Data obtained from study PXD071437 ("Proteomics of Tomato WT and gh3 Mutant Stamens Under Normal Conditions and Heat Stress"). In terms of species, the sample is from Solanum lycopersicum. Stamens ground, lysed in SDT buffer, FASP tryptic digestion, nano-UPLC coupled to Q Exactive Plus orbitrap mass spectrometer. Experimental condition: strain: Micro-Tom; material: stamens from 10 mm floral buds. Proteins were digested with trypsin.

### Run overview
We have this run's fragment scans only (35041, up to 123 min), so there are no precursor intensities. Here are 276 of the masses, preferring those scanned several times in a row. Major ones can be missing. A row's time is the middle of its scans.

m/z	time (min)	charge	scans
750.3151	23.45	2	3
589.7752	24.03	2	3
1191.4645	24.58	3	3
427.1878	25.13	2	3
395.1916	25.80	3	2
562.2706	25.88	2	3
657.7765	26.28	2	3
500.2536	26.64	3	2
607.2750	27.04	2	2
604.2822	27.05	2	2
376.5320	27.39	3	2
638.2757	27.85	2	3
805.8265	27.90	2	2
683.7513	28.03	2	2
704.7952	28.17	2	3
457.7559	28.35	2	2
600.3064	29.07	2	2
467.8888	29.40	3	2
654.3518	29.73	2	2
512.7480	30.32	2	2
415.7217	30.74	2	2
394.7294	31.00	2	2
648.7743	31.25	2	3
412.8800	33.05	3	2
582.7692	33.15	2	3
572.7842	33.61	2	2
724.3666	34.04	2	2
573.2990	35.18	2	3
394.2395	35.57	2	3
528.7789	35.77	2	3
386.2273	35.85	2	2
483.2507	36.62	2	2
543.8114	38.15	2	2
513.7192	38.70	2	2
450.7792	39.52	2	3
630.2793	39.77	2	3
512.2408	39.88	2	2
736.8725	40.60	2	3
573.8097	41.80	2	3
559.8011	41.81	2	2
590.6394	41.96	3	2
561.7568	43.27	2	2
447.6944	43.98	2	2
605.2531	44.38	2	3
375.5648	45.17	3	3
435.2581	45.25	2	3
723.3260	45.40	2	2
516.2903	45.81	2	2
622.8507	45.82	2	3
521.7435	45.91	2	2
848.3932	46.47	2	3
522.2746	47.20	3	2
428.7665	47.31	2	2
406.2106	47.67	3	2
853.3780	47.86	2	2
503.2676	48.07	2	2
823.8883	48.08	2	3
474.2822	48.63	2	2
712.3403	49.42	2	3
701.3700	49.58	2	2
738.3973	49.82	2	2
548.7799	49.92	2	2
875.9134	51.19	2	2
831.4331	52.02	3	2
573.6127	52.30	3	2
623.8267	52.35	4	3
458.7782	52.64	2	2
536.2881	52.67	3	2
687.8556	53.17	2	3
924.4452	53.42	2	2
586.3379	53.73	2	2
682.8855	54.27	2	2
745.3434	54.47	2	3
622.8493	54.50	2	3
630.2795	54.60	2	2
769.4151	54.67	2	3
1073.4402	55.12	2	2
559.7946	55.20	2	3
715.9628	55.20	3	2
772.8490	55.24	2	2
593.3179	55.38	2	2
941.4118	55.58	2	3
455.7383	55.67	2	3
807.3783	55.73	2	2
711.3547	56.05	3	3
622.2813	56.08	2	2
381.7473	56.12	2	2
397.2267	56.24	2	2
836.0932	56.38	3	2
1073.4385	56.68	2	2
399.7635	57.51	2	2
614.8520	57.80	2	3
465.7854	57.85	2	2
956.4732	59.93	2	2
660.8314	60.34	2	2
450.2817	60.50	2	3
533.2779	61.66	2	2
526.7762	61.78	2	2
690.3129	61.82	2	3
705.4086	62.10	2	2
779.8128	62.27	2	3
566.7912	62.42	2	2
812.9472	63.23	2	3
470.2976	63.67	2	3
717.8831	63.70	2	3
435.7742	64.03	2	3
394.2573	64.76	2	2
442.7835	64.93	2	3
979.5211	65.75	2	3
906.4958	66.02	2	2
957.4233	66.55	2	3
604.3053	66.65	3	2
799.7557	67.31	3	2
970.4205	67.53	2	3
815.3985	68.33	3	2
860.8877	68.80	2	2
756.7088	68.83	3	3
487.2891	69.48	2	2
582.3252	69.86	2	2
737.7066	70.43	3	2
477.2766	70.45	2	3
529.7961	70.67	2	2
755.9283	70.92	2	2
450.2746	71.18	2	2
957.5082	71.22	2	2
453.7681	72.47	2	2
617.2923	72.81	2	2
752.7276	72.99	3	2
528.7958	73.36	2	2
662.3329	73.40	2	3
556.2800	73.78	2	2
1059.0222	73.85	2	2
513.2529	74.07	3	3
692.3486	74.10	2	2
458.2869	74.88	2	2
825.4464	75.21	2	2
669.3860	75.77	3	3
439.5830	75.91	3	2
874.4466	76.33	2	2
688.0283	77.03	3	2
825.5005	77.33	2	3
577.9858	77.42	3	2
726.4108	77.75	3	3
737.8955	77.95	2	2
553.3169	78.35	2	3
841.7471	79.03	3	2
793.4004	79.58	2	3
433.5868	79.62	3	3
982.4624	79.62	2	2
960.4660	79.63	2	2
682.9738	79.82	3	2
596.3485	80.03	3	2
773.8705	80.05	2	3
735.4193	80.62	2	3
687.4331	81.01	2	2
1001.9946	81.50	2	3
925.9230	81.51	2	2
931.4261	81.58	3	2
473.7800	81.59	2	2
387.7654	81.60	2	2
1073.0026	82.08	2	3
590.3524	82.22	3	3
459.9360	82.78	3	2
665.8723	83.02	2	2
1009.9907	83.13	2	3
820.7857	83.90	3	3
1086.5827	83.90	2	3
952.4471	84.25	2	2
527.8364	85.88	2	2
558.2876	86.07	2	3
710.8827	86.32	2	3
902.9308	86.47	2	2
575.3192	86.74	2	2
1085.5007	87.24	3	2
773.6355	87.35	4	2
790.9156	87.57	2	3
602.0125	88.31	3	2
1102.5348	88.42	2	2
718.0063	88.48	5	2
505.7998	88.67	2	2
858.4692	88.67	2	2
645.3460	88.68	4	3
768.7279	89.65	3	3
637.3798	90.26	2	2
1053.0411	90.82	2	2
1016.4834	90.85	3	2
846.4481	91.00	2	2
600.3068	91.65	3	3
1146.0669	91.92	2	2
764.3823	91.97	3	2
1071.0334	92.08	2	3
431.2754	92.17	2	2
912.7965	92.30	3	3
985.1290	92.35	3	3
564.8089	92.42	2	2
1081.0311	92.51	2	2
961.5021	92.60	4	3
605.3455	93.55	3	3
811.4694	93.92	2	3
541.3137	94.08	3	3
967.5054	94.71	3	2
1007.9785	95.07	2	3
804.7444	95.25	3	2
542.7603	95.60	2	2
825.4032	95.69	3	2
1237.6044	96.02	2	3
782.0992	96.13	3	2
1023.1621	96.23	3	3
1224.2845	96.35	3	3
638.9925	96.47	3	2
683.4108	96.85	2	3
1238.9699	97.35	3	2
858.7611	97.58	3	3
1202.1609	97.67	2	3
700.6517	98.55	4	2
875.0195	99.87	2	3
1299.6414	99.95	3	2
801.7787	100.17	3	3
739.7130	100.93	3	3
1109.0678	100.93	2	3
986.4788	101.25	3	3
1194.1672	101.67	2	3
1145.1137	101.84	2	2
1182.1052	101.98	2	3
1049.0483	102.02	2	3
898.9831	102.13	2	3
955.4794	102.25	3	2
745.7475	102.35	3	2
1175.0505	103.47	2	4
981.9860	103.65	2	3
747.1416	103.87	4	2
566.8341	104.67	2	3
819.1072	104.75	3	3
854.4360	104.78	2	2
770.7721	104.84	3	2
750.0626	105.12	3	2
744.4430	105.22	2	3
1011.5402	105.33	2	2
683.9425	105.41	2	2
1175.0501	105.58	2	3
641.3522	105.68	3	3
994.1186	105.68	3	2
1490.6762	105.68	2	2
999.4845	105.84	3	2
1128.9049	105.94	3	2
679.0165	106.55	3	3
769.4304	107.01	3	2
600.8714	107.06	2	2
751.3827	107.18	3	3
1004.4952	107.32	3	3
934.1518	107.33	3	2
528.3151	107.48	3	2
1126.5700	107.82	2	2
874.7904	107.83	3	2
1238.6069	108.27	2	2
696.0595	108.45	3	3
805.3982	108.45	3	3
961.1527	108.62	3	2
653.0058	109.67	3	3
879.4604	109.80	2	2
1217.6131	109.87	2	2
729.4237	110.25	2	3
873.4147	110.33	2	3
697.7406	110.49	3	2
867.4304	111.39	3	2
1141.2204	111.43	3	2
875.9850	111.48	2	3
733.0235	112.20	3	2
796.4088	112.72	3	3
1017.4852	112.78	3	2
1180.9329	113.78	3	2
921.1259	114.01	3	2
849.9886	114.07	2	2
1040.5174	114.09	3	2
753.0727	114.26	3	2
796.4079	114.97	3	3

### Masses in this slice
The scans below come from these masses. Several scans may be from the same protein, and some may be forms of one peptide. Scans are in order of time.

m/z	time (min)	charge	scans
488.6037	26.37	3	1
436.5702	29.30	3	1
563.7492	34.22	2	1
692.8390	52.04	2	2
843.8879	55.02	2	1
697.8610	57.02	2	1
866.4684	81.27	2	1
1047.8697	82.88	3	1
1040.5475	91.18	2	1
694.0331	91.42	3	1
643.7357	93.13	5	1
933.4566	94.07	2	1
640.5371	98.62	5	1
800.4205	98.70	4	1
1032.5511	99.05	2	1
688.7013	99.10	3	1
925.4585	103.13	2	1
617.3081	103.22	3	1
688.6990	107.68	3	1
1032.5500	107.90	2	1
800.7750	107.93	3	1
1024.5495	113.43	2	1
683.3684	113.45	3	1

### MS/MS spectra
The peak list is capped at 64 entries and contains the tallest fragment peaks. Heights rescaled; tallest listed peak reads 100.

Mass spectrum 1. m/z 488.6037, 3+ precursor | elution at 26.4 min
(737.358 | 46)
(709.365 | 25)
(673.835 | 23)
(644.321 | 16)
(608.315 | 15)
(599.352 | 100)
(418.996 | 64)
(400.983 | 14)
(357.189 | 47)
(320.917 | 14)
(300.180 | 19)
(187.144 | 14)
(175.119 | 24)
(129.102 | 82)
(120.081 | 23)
Hits: {"REAPPGEKPEVVR": "90%"}
Marked peaks: y(1) = 175.119; y(5)^2 = 300.180; b(3) = 357.189; y(5) = 599.352; b(6) = 608.315; a(7) = 709.365; b(7) = 737.358

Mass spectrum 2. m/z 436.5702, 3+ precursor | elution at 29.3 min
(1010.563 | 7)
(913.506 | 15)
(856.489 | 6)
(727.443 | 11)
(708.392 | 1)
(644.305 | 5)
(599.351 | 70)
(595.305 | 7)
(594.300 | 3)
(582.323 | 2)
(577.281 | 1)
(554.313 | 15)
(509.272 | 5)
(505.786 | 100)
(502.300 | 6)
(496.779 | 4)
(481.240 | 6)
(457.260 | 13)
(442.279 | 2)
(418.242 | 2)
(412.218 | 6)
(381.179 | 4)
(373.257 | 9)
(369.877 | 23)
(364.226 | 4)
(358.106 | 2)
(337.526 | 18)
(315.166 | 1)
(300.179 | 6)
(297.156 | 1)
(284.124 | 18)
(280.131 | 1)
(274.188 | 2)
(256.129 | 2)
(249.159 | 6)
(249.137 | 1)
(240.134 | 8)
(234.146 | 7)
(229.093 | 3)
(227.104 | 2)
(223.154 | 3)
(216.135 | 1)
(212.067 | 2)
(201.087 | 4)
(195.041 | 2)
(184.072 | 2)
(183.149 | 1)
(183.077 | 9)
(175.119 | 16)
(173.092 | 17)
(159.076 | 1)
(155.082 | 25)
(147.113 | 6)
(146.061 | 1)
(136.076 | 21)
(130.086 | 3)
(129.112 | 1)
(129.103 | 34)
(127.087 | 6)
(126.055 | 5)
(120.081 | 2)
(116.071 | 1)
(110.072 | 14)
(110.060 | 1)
Relative to scan 1, the neutral mass is about 156.10 Da lighter. The peaks in common include that scan's y(1), y(5) and y(5)^2. Moved by the same mass: scan 1's b(3) to 201.087 (b(2) here).
Hits: {"EAPPGEKPEVVR": "99%"}
Marked peaks: int. PG-28 = 127.087; imm R = 129.112; int. PG = 155.082; a(2) = 173.092; y(1) = 175.119; b(2)-18 = 183.077; b(2) = 201.087; int. PE = 227.104; y(2) = 274.188; b(3)-18 = 280.131; int. PGE = 284.124; int. GEK-18 = 297.156; y(5)^2 = 300.179; int. GEK = 315.166; y(9)^3 = 337.526; y(6)^2 = 364.226; y(10)^3 = 369.877; y(3) = 373.257; int. PPGE = 381.179; int. PGEK = 412.218; y(8)^2 = 457.260; y(9)-18^2 = 496.779; y(4) = 502.300; y(9)^2 = 505.786; int. PPGEK = 509.272; y(10)^2 = 554.313; y(5)-17 = 582.323; y(5) = 599.351; y(6) = 727.443; y(7) = 856.489; y(8) = 913.506; y(9) = 1010.563

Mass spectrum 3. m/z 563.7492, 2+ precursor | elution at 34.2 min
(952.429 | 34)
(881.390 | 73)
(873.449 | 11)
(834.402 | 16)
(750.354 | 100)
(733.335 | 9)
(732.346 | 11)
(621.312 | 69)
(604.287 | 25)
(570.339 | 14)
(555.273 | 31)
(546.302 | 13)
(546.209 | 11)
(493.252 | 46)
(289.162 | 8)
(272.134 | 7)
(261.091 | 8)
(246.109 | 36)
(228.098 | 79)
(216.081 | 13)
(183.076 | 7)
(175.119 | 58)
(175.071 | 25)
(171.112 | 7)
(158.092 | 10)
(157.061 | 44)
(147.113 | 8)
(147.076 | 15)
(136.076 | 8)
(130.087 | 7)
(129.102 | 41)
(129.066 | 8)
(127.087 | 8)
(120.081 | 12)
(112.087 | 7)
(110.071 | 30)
Hits: {"SSAMEQGFNR": "99%"}
Marked peaks: imm R-17 = 112.087; imm F = 120.081; a(2) = 147.076; b(2)-18 = 157.061; y(1)-17 = 158.092; b(2) = 175.071; y(1) = 175.119; b(3)-18 = 228.098; b(3) = 246.109; int. ME = 261.091; y(2)-17 = 272.134; y(2) = 289.162; y(4) = 493.252; y(5)-17 = 604.287; y(5) = 621.312; y(6)-18 = 732.346; y(6) = 750.354; y(7) = 881.390; y(8) = 952.429

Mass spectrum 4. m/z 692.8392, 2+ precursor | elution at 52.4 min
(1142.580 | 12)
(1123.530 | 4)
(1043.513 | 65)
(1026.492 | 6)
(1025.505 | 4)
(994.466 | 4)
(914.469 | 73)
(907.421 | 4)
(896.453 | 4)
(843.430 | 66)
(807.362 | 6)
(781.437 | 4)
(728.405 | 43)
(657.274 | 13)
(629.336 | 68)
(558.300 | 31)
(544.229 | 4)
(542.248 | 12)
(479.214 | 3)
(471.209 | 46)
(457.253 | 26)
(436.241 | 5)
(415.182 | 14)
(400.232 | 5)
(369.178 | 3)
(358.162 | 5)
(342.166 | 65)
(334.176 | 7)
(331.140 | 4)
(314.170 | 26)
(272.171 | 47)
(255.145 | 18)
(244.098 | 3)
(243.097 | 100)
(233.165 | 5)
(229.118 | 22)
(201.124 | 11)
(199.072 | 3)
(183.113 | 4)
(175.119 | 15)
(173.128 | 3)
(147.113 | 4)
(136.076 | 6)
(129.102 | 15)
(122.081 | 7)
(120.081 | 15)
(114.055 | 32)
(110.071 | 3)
Hits: {"[+42.0106]-AEVEADVATGQPR": "99%"}
Marked peaks: b(1) = 114.055; y(1) = 175.119; int. EV-28 = 201.124; int. EV = 229.118; b(2) = 243.097; y(2)-17 = 255.145; y(2) = 272.171; a(3) = 314.170; b(3) = 342.166; int. EVE = 358.162; y(3) = 400.232; int. VEAD = 415.182; y(4) = 457.253; b(4) = 471.209; b(5) = 542.248; y(5) = 558.300; y(6) = 629.336; b(6) = 657.274; y(7) = 728.405; y(8) = 843.430; y(9)-18 = 896.453; y(9) = 914.469; y(10)-18 = 1025.505; y(10)-17 = 1026.492; y(10) = 1043.513; y(11) = 1142.580

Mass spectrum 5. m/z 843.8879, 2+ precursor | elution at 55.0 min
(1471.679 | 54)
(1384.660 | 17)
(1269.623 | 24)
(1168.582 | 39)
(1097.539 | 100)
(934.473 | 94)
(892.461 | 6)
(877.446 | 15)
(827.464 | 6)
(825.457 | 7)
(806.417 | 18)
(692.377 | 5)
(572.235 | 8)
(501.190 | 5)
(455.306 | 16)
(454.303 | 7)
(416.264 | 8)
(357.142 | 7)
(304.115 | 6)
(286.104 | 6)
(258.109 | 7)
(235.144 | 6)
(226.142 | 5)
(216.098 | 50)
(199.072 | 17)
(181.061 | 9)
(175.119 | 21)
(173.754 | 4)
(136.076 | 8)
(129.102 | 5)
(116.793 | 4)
Hits: {"SQSDTAYGANFELQR": "99%"}
Marked peaks: imm Y = 136.076; y(1) = 175.119; b(2)-17 = 199.072; b(2) = 216.098; b(3)-17 = 286.104; int. SDT = 304.115; y(3) = 416.264; b(5)-18 = 501.190; b(6)-18 = 572.235; y(5) = 692.377; y(6) = 806.417; y(7) = 877.446; y(8) = 934.473; y(9) = 1097.539; y(10) = 1168.582; y(11) = 1269.623; y(12) = 1384.660; y(13) = 1471.679

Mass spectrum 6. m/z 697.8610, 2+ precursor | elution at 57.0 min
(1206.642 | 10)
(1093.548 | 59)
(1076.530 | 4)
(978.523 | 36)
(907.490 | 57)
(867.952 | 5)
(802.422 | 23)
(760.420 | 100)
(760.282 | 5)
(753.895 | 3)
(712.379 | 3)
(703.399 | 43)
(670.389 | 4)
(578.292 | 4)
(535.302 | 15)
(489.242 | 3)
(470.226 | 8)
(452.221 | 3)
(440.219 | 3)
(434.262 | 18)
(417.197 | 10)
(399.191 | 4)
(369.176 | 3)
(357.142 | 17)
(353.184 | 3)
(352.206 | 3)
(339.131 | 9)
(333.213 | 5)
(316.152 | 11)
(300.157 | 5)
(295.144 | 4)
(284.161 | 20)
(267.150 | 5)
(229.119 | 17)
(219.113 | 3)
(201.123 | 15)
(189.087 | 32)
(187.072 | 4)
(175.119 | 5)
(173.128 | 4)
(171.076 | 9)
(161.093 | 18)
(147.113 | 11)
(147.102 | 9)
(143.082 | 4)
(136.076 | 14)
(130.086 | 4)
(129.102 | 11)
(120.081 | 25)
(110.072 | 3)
Hits: {"TSIDAFGPATTSVK": "99%"}
Marked peaks: imm F = 120.081; y(1)-18 = 129.102; y(1)-17 = 130.086; y(1) = 147.113; a(2) = 161.093; b(2)-18 = 171.076; int. SI-28 = 173.128; int. DA = 187.072; b(2) = 189.087; int. SI = 201.123; int. AF = 219.113; int. ID = 229.119; b(3)-18 = 284.161; int. IDA = 300.157; int. SID = 316.152; y(3) = 333.213; y(7)^2 = 352.206; b(4)-18 = 399.191; b(4) = 417.197; y(4) = 434.262; b(5)-18 = 470.226; y(5) = 535.302; y(7) = 703.399; y(8) = 760.420; y(9) = 907.490; y(10) = 978.523; y(11)-17 = 1076.530; y(11) = 1093.548; y(12) = 1206.642

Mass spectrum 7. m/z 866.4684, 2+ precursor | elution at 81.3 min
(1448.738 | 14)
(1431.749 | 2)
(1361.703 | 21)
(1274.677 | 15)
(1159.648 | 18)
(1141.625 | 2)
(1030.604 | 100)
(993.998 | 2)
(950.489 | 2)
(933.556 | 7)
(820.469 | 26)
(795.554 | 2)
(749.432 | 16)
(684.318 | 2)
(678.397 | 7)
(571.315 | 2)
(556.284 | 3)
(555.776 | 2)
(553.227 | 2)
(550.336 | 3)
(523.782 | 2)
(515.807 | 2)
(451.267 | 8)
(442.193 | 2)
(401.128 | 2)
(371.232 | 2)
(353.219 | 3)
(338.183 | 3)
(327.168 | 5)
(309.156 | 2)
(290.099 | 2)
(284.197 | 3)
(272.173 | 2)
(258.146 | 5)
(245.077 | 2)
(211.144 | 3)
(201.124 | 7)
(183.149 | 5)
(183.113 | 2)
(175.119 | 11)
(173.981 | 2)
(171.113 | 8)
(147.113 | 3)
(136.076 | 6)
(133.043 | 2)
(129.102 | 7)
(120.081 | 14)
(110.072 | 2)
Hits: {"LGLSSDEPIAAQVLYR": "99%"}
Marked peaks: imm Y = 136.076; b(2) = 171.113; y(1) = 175.119; int. LS-18 = 183.113; int. PI-28 = 183.149; int. LS = 201.124; int. PI = 211.144; int. DE = 245.077; int. GLS = 258.146; b(3) = 284.197; int. SSD = 290.099; y(2) = 338.183; b(4)-18 = 353.219; b(4) = 371.232; y(3) = 451.267; y(9)^2 = 515.807; y(4) = 550.336; y(5) = 678.397; b(7)-18 = 684.318; y(6) = 749.432; y(7) = 820.469; y(8) = 933.556; y(9) = 1030.604; y(10) = 1159.648; y(11) = 1274.677; y(12) = 1361.703; y(13) = 1448.738

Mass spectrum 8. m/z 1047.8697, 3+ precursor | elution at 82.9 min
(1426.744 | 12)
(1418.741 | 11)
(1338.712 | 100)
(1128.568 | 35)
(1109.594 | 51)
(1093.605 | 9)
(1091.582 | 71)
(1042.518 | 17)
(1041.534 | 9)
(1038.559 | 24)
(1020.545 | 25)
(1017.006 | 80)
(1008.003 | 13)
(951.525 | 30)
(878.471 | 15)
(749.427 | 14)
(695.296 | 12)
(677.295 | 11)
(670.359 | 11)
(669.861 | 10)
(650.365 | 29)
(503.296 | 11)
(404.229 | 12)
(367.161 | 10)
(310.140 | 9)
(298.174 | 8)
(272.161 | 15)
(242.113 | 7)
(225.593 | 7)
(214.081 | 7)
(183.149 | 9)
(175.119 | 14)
Hits: {"SAIVTLTHGASAPPDGPSGSPLSYEVFVTQR": "90%"}
Marked peaks: y(1) = 175.119; int. GPS = 242.113; b(3) = 272.161; int. PPD = 310.140; int. PPDG = 367.161; y(3) = 404.229; y(4) = 503.296; y(5) = 650.365; y(11)^2 = 669.861; y(11)^2 iso1 = 670.359; y(6) = 749.427; y(7) = 878.471; b(10) = 951.525; y(19)-18^2 = 1008.003; y(19)^2 = 1017.006; b(11)-18 = 1020.545; b(11) = 1038.559; y(8) = 1041.534; b(12)-18 = 1091.582; b(12) = 1109.594; y(9) = 1128.568; y(11) = 1338.712; b(15) = 1418.741

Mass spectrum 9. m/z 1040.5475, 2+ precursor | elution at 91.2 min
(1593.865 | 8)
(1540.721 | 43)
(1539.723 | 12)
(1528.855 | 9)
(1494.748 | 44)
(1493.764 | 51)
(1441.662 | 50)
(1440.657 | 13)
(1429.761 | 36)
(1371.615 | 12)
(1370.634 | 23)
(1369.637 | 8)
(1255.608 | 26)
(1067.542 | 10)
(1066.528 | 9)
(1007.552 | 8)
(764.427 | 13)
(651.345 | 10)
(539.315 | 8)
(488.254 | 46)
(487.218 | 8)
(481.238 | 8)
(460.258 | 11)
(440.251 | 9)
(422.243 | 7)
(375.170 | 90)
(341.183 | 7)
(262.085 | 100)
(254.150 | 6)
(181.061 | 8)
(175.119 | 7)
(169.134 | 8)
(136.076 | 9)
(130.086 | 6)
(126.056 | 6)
Hits: {"NM[+15.9949]IIVPEM[+15.9949]IGSVIGIYNGK": "90%"}
Marked peaks: y(1)-17 = 130.086; imm Y = 136.076; b(2) = 262.085; b(3) = 375.170; a(4) = 460.258; y(4) = 481.238; int. PEM[+15.9949]I = 487.218; b(4) = 488.254; y(6) = 651.345; y(7) = 764.427; y(10) = 1007.552; y(14)-64 = 1429.761; y(14) = 1493.764
Further peaks fit a co-eluting peptide: VSGPVVVADGMGGAAMYELVR [z=2] - y(1) = 175.119; b(4) = 341.183; b(5) = 440.251; b(6) = 539.315; y(10) = 1066.528; y(14) = 1440.657; y(15) = 1539.723

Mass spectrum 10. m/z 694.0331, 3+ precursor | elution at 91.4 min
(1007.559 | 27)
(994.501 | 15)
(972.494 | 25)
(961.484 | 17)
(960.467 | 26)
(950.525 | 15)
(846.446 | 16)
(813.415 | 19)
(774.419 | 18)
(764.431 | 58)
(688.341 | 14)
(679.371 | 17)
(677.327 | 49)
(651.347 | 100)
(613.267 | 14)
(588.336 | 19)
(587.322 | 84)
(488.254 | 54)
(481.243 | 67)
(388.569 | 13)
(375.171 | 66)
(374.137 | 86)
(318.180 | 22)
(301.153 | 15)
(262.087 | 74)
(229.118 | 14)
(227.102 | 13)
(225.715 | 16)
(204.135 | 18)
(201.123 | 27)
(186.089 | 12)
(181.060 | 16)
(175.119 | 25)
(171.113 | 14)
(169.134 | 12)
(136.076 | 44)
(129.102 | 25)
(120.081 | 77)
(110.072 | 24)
Same neutral mass as scan 9, at another charge and at about the same time. Shared peaks include scan 9's b(2), b(3), b(4), y(4), y(6), y(7) and y(10).
Hits: {"NM[+15.9949]IIVPEM[+15.9949]IGSVIGIYNGK": "99%"}
Marked peaks: y(1)-18 = 129.102; imm Y = 136.076; int. IG = 171.113; y(2) = 204.135; int. PE = 227.102; b(2) = 262.087; y(3)-17 = 301.153; y(3) = 318.180; int. PEM[+15.9949] = 374.137; b(3) = 375.171; y(4) = 481.243; b(4) = 488.254; b(5) = 587.322; y(6) = 651.347; y(7) = 764.431; b(7) = 813.415; y(9) = 950.525; b(8) = 960.467; y(10) = 1007.559

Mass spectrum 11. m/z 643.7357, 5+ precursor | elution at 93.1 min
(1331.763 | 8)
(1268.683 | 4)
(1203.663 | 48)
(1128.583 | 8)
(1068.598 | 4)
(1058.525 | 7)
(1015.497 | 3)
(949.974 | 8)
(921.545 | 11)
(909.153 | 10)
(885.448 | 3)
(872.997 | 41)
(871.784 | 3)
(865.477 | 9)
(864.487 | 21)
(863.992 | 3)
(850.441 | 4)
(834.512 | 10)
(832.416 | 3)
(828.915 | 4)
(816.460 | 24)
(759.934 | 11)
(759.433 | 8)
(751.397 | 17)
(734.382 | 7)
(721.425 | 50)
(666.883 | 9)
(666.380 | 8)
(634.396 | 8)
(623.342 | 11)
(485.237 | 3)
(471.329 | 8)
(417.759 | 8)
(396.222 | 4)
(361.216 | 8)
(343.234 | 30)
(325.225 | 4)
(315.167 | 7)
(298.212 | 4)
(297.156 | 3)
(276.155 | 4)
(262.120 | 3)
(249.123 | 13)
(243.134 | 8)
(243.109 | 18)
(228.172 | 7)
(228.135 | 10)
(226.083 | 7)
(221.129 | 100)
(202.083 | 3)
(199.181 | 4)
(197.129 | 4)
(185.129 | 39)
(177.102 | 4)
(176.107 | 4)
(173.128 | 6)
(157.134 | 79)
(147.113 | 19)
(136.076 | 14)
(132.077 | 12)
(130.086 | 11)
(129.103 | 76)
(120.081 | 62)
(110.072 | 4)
Hits: {"TFNQIEVKPEM[+15.9949]ISHYLAEFSISYKPVK": "90%"}
Marked peaks: imm H = 110.072; imm F = 120.081; y(1)-18 = 129.103; y(1)-17 = 130.086; imm Y = 136.076; y(1) = 147.113; a(2) = 221.129; y(2)-18 = 228.172; b(2) = 249.123; y(3)-18 = 325.225; y(3) = 343.234; y(6)^2 = 361.216; y(7)^2 = 417.759; y(4) = 471.329; int. NQIE = 485.237; y(5) = 634.396; y(6) = 721.425; b(7) = 832.416; y(7) = 834.512; y(8) = 921.545; y(9) = 1068.598; y(11) = 1268.683

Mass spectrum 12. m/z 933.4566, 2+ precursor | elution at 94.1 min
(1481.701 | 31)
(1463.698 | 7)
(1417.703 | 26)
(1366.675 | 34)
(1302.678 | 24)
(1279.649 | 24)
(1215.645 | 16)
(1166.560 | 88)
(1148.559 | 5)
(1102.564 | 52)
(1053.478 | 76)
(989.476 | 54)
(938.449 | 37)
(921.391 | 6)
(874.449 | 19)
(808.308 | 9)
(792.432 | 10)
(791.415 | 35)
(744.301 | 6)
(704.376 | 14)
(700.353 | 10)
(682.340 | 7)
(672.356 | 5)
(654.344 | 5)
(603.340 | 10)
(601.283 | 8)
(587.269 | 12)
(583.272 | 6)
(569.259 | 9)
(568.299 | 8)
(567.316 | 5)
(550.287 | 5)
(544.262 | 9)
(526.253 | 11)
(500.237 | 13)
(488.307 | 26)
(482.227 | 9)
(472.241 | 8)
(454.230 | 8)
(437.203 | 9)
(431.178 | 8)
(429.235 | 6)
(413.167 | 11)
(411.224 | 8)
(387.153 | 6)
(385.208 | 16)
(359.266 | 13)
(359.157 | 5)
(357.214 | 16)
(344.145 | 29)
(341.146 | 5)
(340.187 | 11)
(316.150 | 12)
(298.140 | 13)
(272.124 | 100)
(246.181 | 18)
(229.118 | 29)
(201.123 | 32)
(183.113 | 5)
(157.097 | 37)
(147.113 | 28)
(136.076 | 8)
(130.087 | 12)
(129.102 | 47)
Hits: {"GVDLDSLLDM[+15.9949]STDELVK": "99%"}
Marked peaks: a(2) = 129.102; y(1)-17 = 130.087; y(1) = 147.113; b(2) = 157.097; int. SL-18 = 183.113; int. SL = 201.123; int. DL = 229.118; y(2) = 246.181; b(3) = 272.124; int. LDS-18 = 298.140; int. LDS = 316.150; int. DLD = 344.145; a(4) = 357.214; y(3) = 359.266; b(4) = 385.208; int. LDSL = 429.235; int. DLDS = 431.178; a(5) = 472.241; b(5)-18 = 482.227; y(4) = 488.307; b(5) = 500.237; b(6)-18 = 569.259; b(6) = 587.269; y(5) = 603.340; a(7) = 672.356; b(7)-18 = 682.340; b(7) = 700.353; y(6) = 704.376; y(7) = 791.415; y(8)-64 = 874.449; y(8) = 938.449; y(9)-64 = 989.476; y(9) = 1053.478; y(10)-64 = 1102.564; y(10)-18 = 1148.559; y(10) = 1166.560; y(11)-64 = 1215.645; y(11) = 1279.649; y(12)-64 = 1302.678; y(12) = 1366.675; y(13)-64 = 1417.703; y(13)-18 = 1463.698; y(13) = 1481.701

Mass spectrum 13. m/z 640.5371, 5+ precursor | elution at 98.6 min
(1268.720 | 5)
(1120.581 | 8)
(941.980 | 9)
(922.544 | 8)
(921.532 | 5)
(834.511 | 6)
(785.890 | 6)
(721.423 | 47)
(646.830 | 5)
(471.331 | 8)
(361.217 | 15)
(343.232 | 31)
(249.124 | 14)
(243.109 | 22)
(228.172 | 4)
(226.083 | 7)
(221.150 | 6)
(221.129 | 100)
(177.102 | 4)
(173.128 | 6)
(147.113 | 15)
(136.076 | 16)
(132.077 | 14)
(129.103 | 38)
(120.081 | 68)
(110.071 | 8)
Relative to scan 11, the neutral mass is about 15.99 Da lighter. Shared peaks include scan 11's b(2), y(1), y(3), y(4), y(6), y(6)^2 and y(7).
Hits: {"TFNQIEVKPEMISHYLAEFSISYKPVK": "90%"}
Marked peaks: imm H = 110.071; imm F = 120.081; y(1)-18 = 129.103; imm Y = 136.076; y(1) = 147.113; a(2) = 221.129; y(2)-18 = 228.172; int. NQ = 243.109; b(2) = 249.124; y(3) = 343.232; y(6)^2 = 361.217; y(4) = 471.331; y(6) = 721.423; y(7) = 834.511

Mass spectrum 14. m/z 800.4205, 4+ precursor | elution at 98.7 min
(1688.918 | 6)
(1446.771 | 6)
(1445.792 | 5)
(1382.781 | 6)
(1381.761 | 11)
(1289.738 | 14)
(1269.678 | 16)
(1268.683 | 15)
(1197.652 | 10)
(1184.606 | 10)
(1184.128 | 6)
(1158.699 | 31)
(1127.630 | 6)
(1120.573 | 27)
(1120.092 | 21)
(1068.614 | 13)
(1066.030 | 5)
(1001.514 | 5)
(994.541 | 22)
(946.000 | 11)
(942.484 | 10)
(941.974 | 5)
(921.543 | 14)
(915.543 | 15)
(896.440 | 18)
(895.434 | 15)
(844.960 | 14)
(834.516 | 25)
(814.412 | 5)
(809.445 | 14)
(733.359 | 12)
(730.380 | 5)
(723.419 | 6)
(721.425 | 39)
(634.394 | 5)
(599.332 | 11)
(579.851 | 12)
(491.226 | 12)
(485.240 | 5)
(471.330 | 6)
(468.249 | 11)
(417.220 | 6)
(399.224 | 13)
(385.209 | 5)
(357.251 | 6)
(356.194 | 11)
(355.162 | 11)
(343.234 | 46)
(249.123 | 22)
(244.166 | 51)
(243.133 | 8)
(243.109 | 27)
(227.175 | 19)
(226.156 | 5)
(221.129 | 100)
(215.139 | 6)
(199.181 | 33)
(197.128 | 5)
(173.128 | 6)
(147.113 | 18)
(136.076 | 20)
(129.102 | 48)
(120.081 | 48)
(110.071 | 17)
Same neutral mass as scan 13, at another charge and at about the same time. Shared peaks include that scan's b(2), y(1), y(3), y(4), y(6) and y(7).
Hits: {"TFNQIEVKPEMISHYLAEFSISYKPVK": "98%"}
Marked peaks: imm H = 110.071; imm F = 120.081; y(1)-18 = 129.102; imm Y = 136.076; y(1) = 147.113; int. PV = 197.128; int. IE-28 = 215.139; a(2) = 221.129; int. KP = 226.156; int. NQ = 243.109; int. IE = 243.133; b(2) = 249.123; y(3) = 343.234; int. NQI = 356.194; y(4) = 471.330; int. NQIE = 485.240; b(4) = 491.226; y(10)^2 = 599.332; y(5) = 634.394; y(6) = 721.425; b(6) = 733.359; b(7)-18 = 814.412; y(7) = 834.516; y(8) = 921.543; b(17)^2 = 1001.514; b(18)^2 = 1066.030; y(9) = 1068.614; y(19)^2 = 1120.092; y(20)^2 = 1184.128; y(10) = 1197.652; y(11) = 1268.683; y(11) iso1 = 1269.678; y(12) = 1381.761

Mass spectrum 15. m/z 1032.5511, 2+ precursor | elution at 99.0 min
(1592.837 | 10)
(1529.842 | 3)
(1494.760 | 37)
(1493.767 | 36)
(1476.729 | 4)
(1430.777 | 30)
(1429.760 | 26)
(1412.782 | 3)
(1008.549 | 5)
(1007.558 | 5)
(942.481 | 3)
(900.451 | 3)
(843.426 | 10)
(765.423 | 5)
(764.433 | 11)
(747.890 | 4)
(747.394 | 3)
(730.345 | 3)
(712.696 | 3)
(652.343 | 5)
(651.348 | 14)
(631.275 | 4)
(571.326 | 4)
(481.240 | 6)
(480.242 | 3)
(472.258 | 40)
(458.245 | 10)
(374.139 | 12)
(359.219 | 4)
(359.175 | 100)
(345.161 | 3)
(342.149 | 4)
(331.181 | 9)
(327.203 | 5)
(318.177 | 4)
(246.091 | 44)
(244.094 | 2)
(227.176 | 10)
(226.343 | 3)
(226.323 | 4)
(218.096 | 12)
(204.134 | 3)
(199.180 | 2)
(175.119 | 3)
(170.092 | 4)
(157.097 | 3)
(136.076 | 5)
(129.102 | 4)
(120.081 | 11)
Against scan 10, the neutral mass is about 15.99 Da lighter. Recurring here: scan 10's y(2), y(3), y(4), y(6), y(7) and y(10). Shifted by that mass: that scan's b(2) to 246.091, b(3) to 359.175, b(4) to 472.258, b(5) to 571.326.
Hits: {"NMIIVPEM[+15.9949]IGSVIGIYNGK": "99%"}
Marked peaks: y(1)-18 = 129.102; imm Y = 136.076; int. II-28 = 199.180; y(2) = 204.134; a(2) = 218.096; int. II = 227.176; b(2) = 246.091; y(3) = 318.177; a(3) = 331.181; b(3)-17 = 342.149; b(3) = 359.175; int. PEM[+15.9949] = 374.139; b(4) = 472.258; y(4) = 481.240; b(5) = 571.326; int. PEM[+15.9949]IGS = 631.275; y(6) = 651.348; y(14)^2 = 747.394; y(14)^2 iso1 = 747.890; y(7) = 764.433; y(10) = 1007.558; y(14)-64 = 1429.760; y(14)-17 = 1476.729; y(14) = 1493.767; y(14) iso1 = 1494.760; y(15) = 1592.837

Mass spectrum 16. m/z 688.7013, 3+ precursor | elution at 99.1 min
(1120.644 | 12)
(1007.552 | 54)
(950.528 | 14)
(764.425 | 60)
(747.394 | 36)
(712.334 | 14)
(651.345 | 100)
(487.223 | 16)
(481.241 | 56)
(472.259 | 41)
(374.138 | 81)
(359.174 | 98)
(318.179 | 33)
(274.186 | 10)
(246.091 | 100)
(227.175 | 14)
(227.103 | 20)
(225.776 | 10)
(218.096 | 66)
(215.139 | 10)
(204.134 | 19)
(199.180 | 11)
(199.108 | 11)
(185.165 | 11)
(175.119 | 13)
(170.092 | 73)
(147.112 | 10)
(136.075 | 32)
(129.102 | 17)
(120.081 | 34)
Same neutral mass as scan 15, in a different charge state and at about the same time. Recurring here: that scan's b(4), y(2), y(3), y(4), y(6), y(7), y(10) and y(14)^2.
Hits: {"NMIIVPEM[+15.9949]IGSVIGIYNGK": "99%"}
Marked peaks: y(1)-18 = 129.102; imm Y = 136.075; y(1) = 147.112; int. PE-28 = 199.108; int. II-28 = 199.180; y(2) = 204.134; a(2) = 218.096; int. PE = 227.103; int. II = 227.175; b(2) = 246.091; y(3) = 318.179; b(3) = 359.174; int. PEM[+15.9949] = 374.138; b(4) = 472.259; y(4) = 481.241; int. PEM[+15.9949]I = 487.223; y(6) = 651.345; y(14)^2 = 747.394; y(7) = 764.425; y(9) = 950.528; y(10) = 1007.552; y(11) = 1120.644

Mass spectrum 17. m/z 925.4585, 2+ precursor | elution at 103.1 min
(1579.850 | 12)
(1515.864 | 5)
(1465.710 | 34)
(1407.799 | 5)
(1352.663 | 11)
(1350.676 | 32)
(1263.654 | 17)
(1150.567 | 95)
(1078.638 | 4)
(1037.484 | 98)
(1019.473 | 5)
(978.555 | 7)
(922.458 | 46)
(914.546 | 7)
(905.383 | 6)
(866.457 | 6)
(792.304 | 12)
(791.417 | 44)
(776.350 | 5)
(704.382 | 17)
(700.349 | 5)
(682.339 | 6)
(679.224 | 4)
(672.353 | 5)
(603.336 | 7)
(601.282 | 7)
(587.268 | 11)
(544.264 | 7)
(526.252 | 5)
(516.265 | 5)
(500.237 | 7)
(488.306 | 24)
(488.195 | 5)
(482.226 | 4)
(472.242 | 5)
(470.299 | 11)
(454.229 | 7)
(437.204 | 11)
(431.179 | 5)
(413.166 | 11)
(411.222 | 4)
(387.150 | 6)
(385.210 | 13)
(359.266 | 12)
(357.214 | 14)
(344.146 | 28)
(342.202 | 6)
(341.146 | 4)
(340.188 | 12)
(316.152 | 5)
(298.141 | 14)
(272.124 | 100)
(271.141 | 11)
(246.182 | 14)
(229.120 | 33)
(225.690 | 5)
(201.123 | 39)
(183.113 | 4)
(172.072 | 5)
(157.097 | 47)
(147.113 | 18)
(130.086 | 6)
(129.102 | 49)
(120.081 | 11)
Against scan 12, the neutral mass is about 16.00 Da lighter. Shared peaks include that scan's b(7), y(1), y(2), y(3), y(4), y(5), y(6) and y(7). Shifted by that mass: that scan's y(8) to 922.458, y(9) to 1037.484, y(10) to 1150.567, y(11) to 1263.654, y(12) to 1350.676.
Hits: {"GVDLDSLLDMSTDELVK": "99%"}
Marked peaks: a(2) = 129.102; y(1)-17 = 130.086; y(1) = 147.113; b(2) = 157.097; int. SL-18 = 183.113; int. SL = 201.123; int. DL = 229.120; y(2) = 246.182; b(3) = 272.124; int. LDS-18 = 298.141; int. LDS = 316.152; int. LLD = 342.202; int. DLD = 344.146; a(4) = 357.214; y(3) = 359.266; b(4) = 385.210; int. DLDS = 431.179; y(4)-18 = 470.299; a(5) = 472.242; b(5)-18 = 482.226; y(4) = 488.306; b(5) = 500.237; b(6) = 587.268; y(5) = 603.336; a(7) = 672.353; b(7)-18 = 682.339; b(7) = 700.349; y(6) = 704.382; y(7) = 791.417; y(8) = 922.458; y(9)-18 = 1019.473; y(9) = 1037.484; y(10) = 1150.567; y(11) = 1263.654; y(12) = 1350.676; y(13) = 1465.710

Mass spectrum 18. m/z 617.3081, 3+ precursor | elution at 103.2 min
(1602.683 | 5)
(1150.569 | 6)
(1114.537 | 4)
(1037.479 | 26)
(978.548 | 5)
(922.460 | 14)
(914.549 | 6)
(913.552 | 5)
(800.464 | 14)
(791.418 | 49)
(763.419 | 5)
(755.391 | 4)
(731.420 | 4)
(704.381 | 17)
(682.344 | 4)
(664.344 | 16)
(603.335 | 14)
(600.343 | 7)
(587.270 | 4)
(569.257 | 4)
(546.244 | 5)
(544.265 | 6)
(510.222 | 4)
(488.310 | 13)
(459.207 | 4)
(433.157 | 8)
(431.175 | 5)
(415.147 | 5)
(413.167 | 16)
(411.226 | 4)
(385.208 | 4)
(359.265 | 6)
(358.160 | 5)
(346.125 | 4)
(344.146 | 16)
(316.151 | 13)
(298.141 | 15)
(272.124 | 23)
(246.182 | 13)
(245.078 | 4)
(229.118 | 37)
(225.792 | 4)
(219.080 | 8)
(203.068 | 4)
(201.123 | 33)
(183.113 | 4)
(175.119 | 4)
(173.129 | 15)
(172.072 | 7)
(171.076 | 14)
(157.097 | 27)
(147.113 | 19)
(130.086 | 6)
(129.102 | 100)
Same neutral mass as scan 17, in a different charge state and at about the same time. The peaks in common include scan 17's y(3), y(4), y(5), y(6), y(7), y(8), y(9) and y(10).
Hits: {"GVDLDSLLDMSTDELVK": "99%"}
Marked peaks: a(2) = 129.102; y(1)-17 = 130.086; y(1) = 147.113; b(2) = 157.097; int. SL-28 = 173.129; int. SL-18 = 183.113; int. SL = 201.123; int. DS = 203.068; int. MS = 219.080; int. DL = 229.118; int. DE = 245.078; y(2) = 246.182; b(3) = 272.124; int. LDS-18 = 298.141; int. LDS = 316.151; int. DLD = 344.146; int. TDE = 346.125; int. DEL = 358.160; y(3) = 359.265; b(4) = 385.208; int. DLDS = 431.175; int. STDE = 433.157; int. TDEL = 459.207; y(4) = 488.310; b(6)-18 = 569.257; b(6) = 587.270; y(5) = 603.335; b(7)-18 = 682.344; y(6) = 704.381; y(7) = 791.418; y(8) = 922.460; y(9) = 1037.479; y(10) = 1150.569

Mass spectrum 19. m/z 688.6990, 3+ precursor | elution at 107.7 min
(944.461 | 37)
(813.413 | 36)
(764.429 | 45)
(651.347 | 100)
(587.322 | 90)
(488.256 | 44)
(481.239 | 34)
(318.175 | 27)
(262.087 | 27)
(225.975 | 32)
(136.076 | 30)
Same precursor as scan 16, but 9 min later. A modification may sit on another residue here, which would move the fragments between the two sites. Recurring here: scan 16's y(3), y(4), y(6) and y(7).
Hits: {"NM[+15.9949]IIVPEMIGSVIGIYNGK": "99%"}
Marked peaks: imm Y = 136.076; b(2) = 262.087; y(3) = 318.175; y(4) = 481.239; b(4) = 488.256; b(5) = 587.322; y(6) = 651.347; y(7) = 764.429; b(7) = 813.413; b(8) = 944.461

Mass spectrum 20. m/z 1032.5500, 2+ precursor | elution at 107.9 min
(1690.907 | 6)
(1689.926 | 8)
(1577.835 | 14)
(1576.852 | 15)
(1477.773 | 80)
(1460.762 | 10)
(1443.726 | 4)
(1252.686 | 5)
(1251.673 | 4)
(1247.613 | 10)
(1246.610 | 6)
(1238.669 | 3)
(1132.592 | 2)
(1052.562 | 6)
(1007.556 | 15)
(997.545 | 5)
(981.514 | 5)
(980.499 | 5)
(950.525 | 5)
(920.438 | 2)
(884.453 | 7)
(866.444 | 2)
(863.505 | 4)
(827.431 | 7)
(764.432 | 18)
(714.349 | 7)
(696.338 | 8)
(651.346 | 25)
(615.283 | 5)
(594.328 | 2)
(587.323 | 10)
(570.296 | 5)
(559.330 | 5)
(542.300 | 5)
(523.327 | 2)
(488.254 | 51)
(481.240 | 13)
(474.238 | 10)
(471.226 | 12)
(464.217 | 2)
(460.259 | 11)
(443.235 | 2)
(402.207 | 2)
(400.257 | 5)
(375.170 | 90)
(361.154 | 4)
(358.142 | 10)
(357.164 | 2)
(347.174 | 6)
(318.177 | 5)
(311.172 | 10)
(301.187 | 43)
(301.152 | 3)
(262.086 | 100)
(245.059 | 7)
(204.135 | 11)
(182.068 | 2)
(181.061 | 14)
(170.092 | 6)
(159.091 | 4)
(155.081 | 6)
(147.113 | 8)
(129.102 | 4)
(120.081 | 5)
The same precursor as scan 15, but 9 min later. A modification may sit on another residue here, which would move the fragments between the two sites. Recurring here: scan 15's y(2), y(3), y(4), y(6), y(7) and y(10).
Hits: {"NM[+15.9949]IIVPEMIGSVIGIYNGK": "99%"}
Marked peaks: y(1)-18 = 129.102; y(1) = 147.113; y(2) = 204.135; b(2)-17 = 245.059; b(2) = 262.086; y(3)-17 = 301.152; b(3)-64 = 311.172; y(3) = 318.177; a(3) = 347.174; b(3)-18 = 357.164; b(3)-17 = 358.142; b(3) = 375.170; a(4) = 460.259; y(4)-17 = 464.217; b(4)-17 = 471.226; y(4) = 481.240; b(4) = 488.254; b(5)-64 = 523.327; a(5) = 559.330; b(5)-17 = 570.296; b(5) = 587.323; y(5) = 594.328; int. PEMIGS = 615.283; y(6) = 651.346; y(7) = 764.432; y(8) = 863.505; y(9) = 950.525; y(10) = 1007.556; y(12) = 1251.673; y(12) iso1 = 1252.686; y(14) = 1477.773; y(15) = 1576.852; y(16) = 1689.926

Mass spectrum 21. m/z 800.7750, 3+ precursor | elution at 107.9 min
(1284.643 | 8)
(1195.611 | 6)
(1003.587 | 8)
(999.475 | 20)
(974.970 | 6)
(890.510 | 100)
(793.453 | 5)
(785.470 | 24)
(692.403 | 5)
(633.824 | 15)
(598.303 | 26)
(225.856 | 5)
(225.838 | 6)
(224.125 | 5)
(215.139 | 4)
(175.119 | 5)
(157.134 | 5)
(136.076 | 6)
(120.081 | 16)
Hits: {"TSSSDHLSLALTAIIPTAIGIYR": "90%"}
Marked peaks: imm Y = 136.076; y(1) = 175.119; int. LT = 215.139; b(12)-18^2 = 598.303; b(13)-18^2 = 633.824; y(6) = 692.403; y(7) = 793.453; y(8) = 890.510; b(10) = 999.475; y(9) = 1003.587; b(13) = 1284.643

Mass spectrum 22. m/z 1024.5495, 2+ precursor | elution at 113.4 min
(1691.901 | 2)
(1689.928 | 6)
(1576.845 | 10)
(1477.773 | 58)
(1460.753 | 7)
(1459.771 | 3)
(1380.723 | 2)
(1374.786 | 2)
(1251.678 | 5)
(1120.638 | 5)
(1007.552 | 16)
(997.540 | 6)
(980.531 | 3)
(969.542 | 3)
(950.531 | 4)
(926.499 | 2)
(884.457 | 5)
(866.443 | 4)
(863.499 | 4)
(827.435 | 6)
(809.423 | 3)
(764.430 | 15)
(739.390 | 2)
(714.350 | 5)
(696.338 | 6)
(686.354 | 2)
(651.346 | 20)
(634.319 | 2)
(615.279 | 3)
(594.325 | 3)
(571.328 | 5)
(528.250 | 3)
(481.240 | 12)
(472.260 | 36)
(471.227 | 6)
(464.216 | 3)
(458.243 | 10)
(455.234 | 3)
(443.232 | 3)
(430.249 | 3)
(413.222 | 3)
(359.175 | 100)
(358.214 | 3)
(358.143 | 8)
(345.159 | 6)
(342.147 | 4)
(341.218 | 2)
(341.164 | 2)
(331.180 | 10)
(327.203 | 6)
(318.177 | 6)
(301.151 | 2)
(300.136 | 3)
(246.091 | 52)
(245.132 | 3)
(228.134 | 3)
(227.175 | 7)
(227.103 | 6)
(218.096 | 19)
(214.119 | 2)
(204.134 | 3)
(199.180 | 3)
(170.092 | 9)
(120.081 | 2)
Relative to scan 19, this peptide measures about 15.99 Da lighter. Shared peaks include that scan's y(3), y(4), y(6) and y(7). Moved by the same mass: that scan's b(2) to 246.091, b(4) to 472.260, b(5) to 571.328.
Hits: {"NMIIVPEMIGSVIGIYNGK": "99%"}
Marked peaks: int. II-28 = 199.180; y(2) = 204.134; a(2) = 218.096; int. PE = 227.103; int. II = 227.175; int. MI = 245.132; b(2) = 246.091; y(3)-17 = 301.151; y(3) = 318.177; a(3) = 331.180; b(3)-18 = 341.164; b(3)-17 = 342.147; int. PEM = 358.143; int. MII = 358.214; b(3) = 359.175; b(4)-17 = 455.234; y(4)-17 = 464.216; int. PEMI = 471.227; b(4) = 472.260; y(4) = 481.240; int. PEMIG = 528.250; b(5) = 571.328; y(5) = 594.325; int. PEMIGS = 615.279; y(6)-17 = 634.319; y(6) = 651.346; y(14)^2 = 739.390; y(7) = 764.430; y(8) = 863.499; y(9) = 950.531; y(10) = 1007.552; y(11) = 1120.638; y(12) = 1251.678; y(13) = 1380.723; y(14)-18 = 1459.771; y(14)-17 = 1460.753; y(14) = 1477.773; y(15) = 1576.845; y(16) = 1689.928

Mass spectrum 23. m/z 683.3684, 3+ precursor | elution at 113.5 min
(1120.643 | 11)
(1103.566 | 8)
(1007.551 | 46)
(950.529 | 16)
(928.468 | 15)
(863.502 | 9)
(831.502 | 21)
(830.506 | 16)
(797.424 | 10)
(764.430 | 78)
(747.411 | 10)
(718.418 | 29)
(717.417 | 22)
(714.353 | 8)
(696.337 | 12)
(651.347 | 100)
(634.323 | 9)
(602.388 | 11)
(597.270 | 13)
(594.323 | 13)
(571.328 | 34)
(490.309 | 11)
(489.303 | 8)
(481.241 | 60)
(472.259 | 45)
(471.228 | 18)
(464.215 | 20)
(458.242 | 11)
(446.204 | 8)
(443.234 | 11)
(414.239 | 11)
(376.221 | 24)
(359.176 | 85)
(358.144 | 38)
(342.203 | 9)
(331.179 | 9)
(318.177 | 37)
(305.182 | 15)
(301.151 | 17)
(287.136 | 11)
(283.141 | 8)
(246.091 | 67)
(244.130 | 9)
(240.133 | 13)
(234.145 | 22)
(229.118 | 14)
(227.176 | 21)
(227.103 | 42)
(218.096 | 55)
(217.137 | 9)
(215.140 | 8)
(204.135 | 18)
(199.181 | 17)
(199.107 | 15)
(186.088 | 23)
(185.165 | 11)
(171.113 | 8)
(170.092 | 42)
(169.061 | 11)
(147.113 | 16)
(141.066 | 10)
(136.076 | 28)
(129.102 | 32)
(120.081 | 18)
Same neutral mass as scan 22, in a different charge state and at about the same time. Shared peaks include that scan's y(4), y(5), y(6), y(7), y(8), y(9), y(10) and y(11).
Hits: {"NMIIVPEMIGSVIGIYNGK": "99%"}
Marked peaks: y(1)-18 = 129.102; imm Y = 136.076; y(1) = 147.113; int. IG = 171.113; int. PE-28 = 199.107; int. II-28 = 199.181; y(2) = 204.135; a(2) = 218.096; int. PE = 227.103; int. II = 227.176; int. GSV = 244.130; b(2) = 246.091; y(3)-17 = 301.151; y(3) = 318.177; a(3) = 331.179; int. PEM = 358.144; b(3) = 359.176; y(4)-17 = 464.215; int. PEMI = 471.228; b(4) = 472.259; y(4) = 481.241; b(5) = 571.328; y(5) = 594.323; y(6)-17 = 634.323; y(6) = 651.347; y(7)-17 = 747.411; y(7) = 764.430; b(7) = 797.424; y(8) = 863.502; b(8) = 928.468; y(9) = 950.529; y(10) = 1007.551; y(11) = 1120.643
Further peaks fit a co-eluting peptide: ANTLEKVESELLDLIAASK [z=3] - b(2) = 186.088; y(2) = 234.145; b(3) = 287.136; y(3) = 305.182; y(4) = 376.221; y(5) = 489.303; y(6) = 602.388; y(7) = 717.417

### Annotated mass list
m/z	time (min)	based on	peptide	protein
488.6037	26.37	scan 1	REAPPGEKPEVVR	40S ribosomal protein S15 (A0A3Q7F5X2)
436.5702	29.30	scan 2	EAPPGEKPEVVR	40S ribosomal protein S15 (A0A3Q7F5X2)
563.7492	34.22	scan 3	SSAMEQGFNR	AIG1-type G domain-containing protein (A0A3Q7J1E9)
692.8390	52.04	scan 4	[+42.0106]-AEVEADVATGQPR	40S ribosomal protein S15 (A0A3Q7F5X2)
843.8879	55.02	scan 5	SQSDTAYGANFELQR	AIG1-type G domain-containing protein (A0A3Q7J1E9)
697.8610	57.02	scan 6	TSIDAFGPATTSVK	AIG1-type G domain-containing protein (A0A3Q7J1E9)
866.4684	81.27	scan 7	LGLSSDEPIAAQVLYR	AIG1-type G domain-containing protein (A0A3Q7J1E9)
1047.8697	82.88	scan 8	SAIVTLTHGASAPPDGPSGSPLSYEVFVTQR	AIG1-type G domain-containing protein (A0A3Q7J1E9)
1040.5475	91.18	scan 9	NM[+15.9949]IIVPEM[+15.9949]IGSVIGIYNGK	40S ribosomal protein S15 (A0A3Q7F5X2)
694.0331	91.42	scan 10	NM[+15.9949]IIVPEM[+15.9949]IGSVIGIYNGK	40S ribosomal protein S15 (A0A3Q7F5X2)
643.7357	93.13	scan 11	TFNQIEVKPEM[+15.9949]ISHYLAEFSISYKPVK	40S ribosomal protein S15 (A0A3Q7F5X2)
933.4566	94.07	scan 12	GVDLDSLLDM[+15.9949]STDELVK	40S ribosomal protein S15 (A0A3Q7F5X2)
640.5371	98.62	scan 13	TFNQIEVKPEMISHYLAEFSISYKPVK	40S ribosomal protein S15 (A0A3Q7F5X2)
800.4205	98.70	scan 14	TFNQIEVKPEMISHYLAEFSISYKPVK	40S ribosomal protein S15 (A0A3Q7F5X2)
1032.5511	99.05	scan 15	NMIIVPEM[+15.9949]IGSVIGIYNGK	40S ribosomal protein S15 (A0A3Q7F5X2)
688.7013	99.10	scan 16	NMIIVPEM[+15.9949]IGSVIGIYNGK	40S ribosomal protein S15 (A0A3Q7F5X2)
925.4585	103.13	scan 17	GVDLDSLLDMSTDELVK	40S ribosomal protein S15 (A0A3Q7F5X2)
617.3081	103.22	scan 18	GVDLDSLLDMSTDELVK	40S ribosomal protein S15 (A0A3Q7F5X2)
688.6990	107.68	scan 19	NM[+15.9949]IIVPEMIGSVIGIYNGK	40S ribosomal protein S15 (A0A3Q7F5X2)
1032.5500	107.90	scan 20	NM[+15.9949]IIVPEMIGSVIGIYNGK	40S ribosomal protein S15 (A0A3Q7F5X2)
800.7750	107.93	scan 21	TSSSDHLSLALTAIIPTAIGIYR	AIG1-type G domain-containing protein (A0A3Q7J1E9)
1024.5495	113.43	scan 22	NMIIVPEMIGSVIGIYNGK	40S ribosomal protein S15 (A0A3Q7F5X2)
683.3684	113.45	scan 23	NMIIVPEMIGSVIGIYNGK	40S ribosomal protein S15 (A0A3Q7F5X2)

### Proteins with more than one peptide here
- Scans 1, 2, 4, 9, 10, 11, 12, 13, 14, 15, 16, 17, 18, 19, 20, 22 and 23: 6 peptides of 40S ribosomal protein S15 (LOC101249784, A0A3Q7F5X2). These scans cover residues 2-14, 25-41, 71-83 and 88-133 of its 151 residues.
- Scans 3, 5, 6, 7, 8 and 21: 6 peptides of AIG1-type G domain-containing protein (A0A3Q7J1E9). These scans cover residues 82-97, 159-172, 193-202, 253-283, 638-652 and 713-735 of its 749 residues.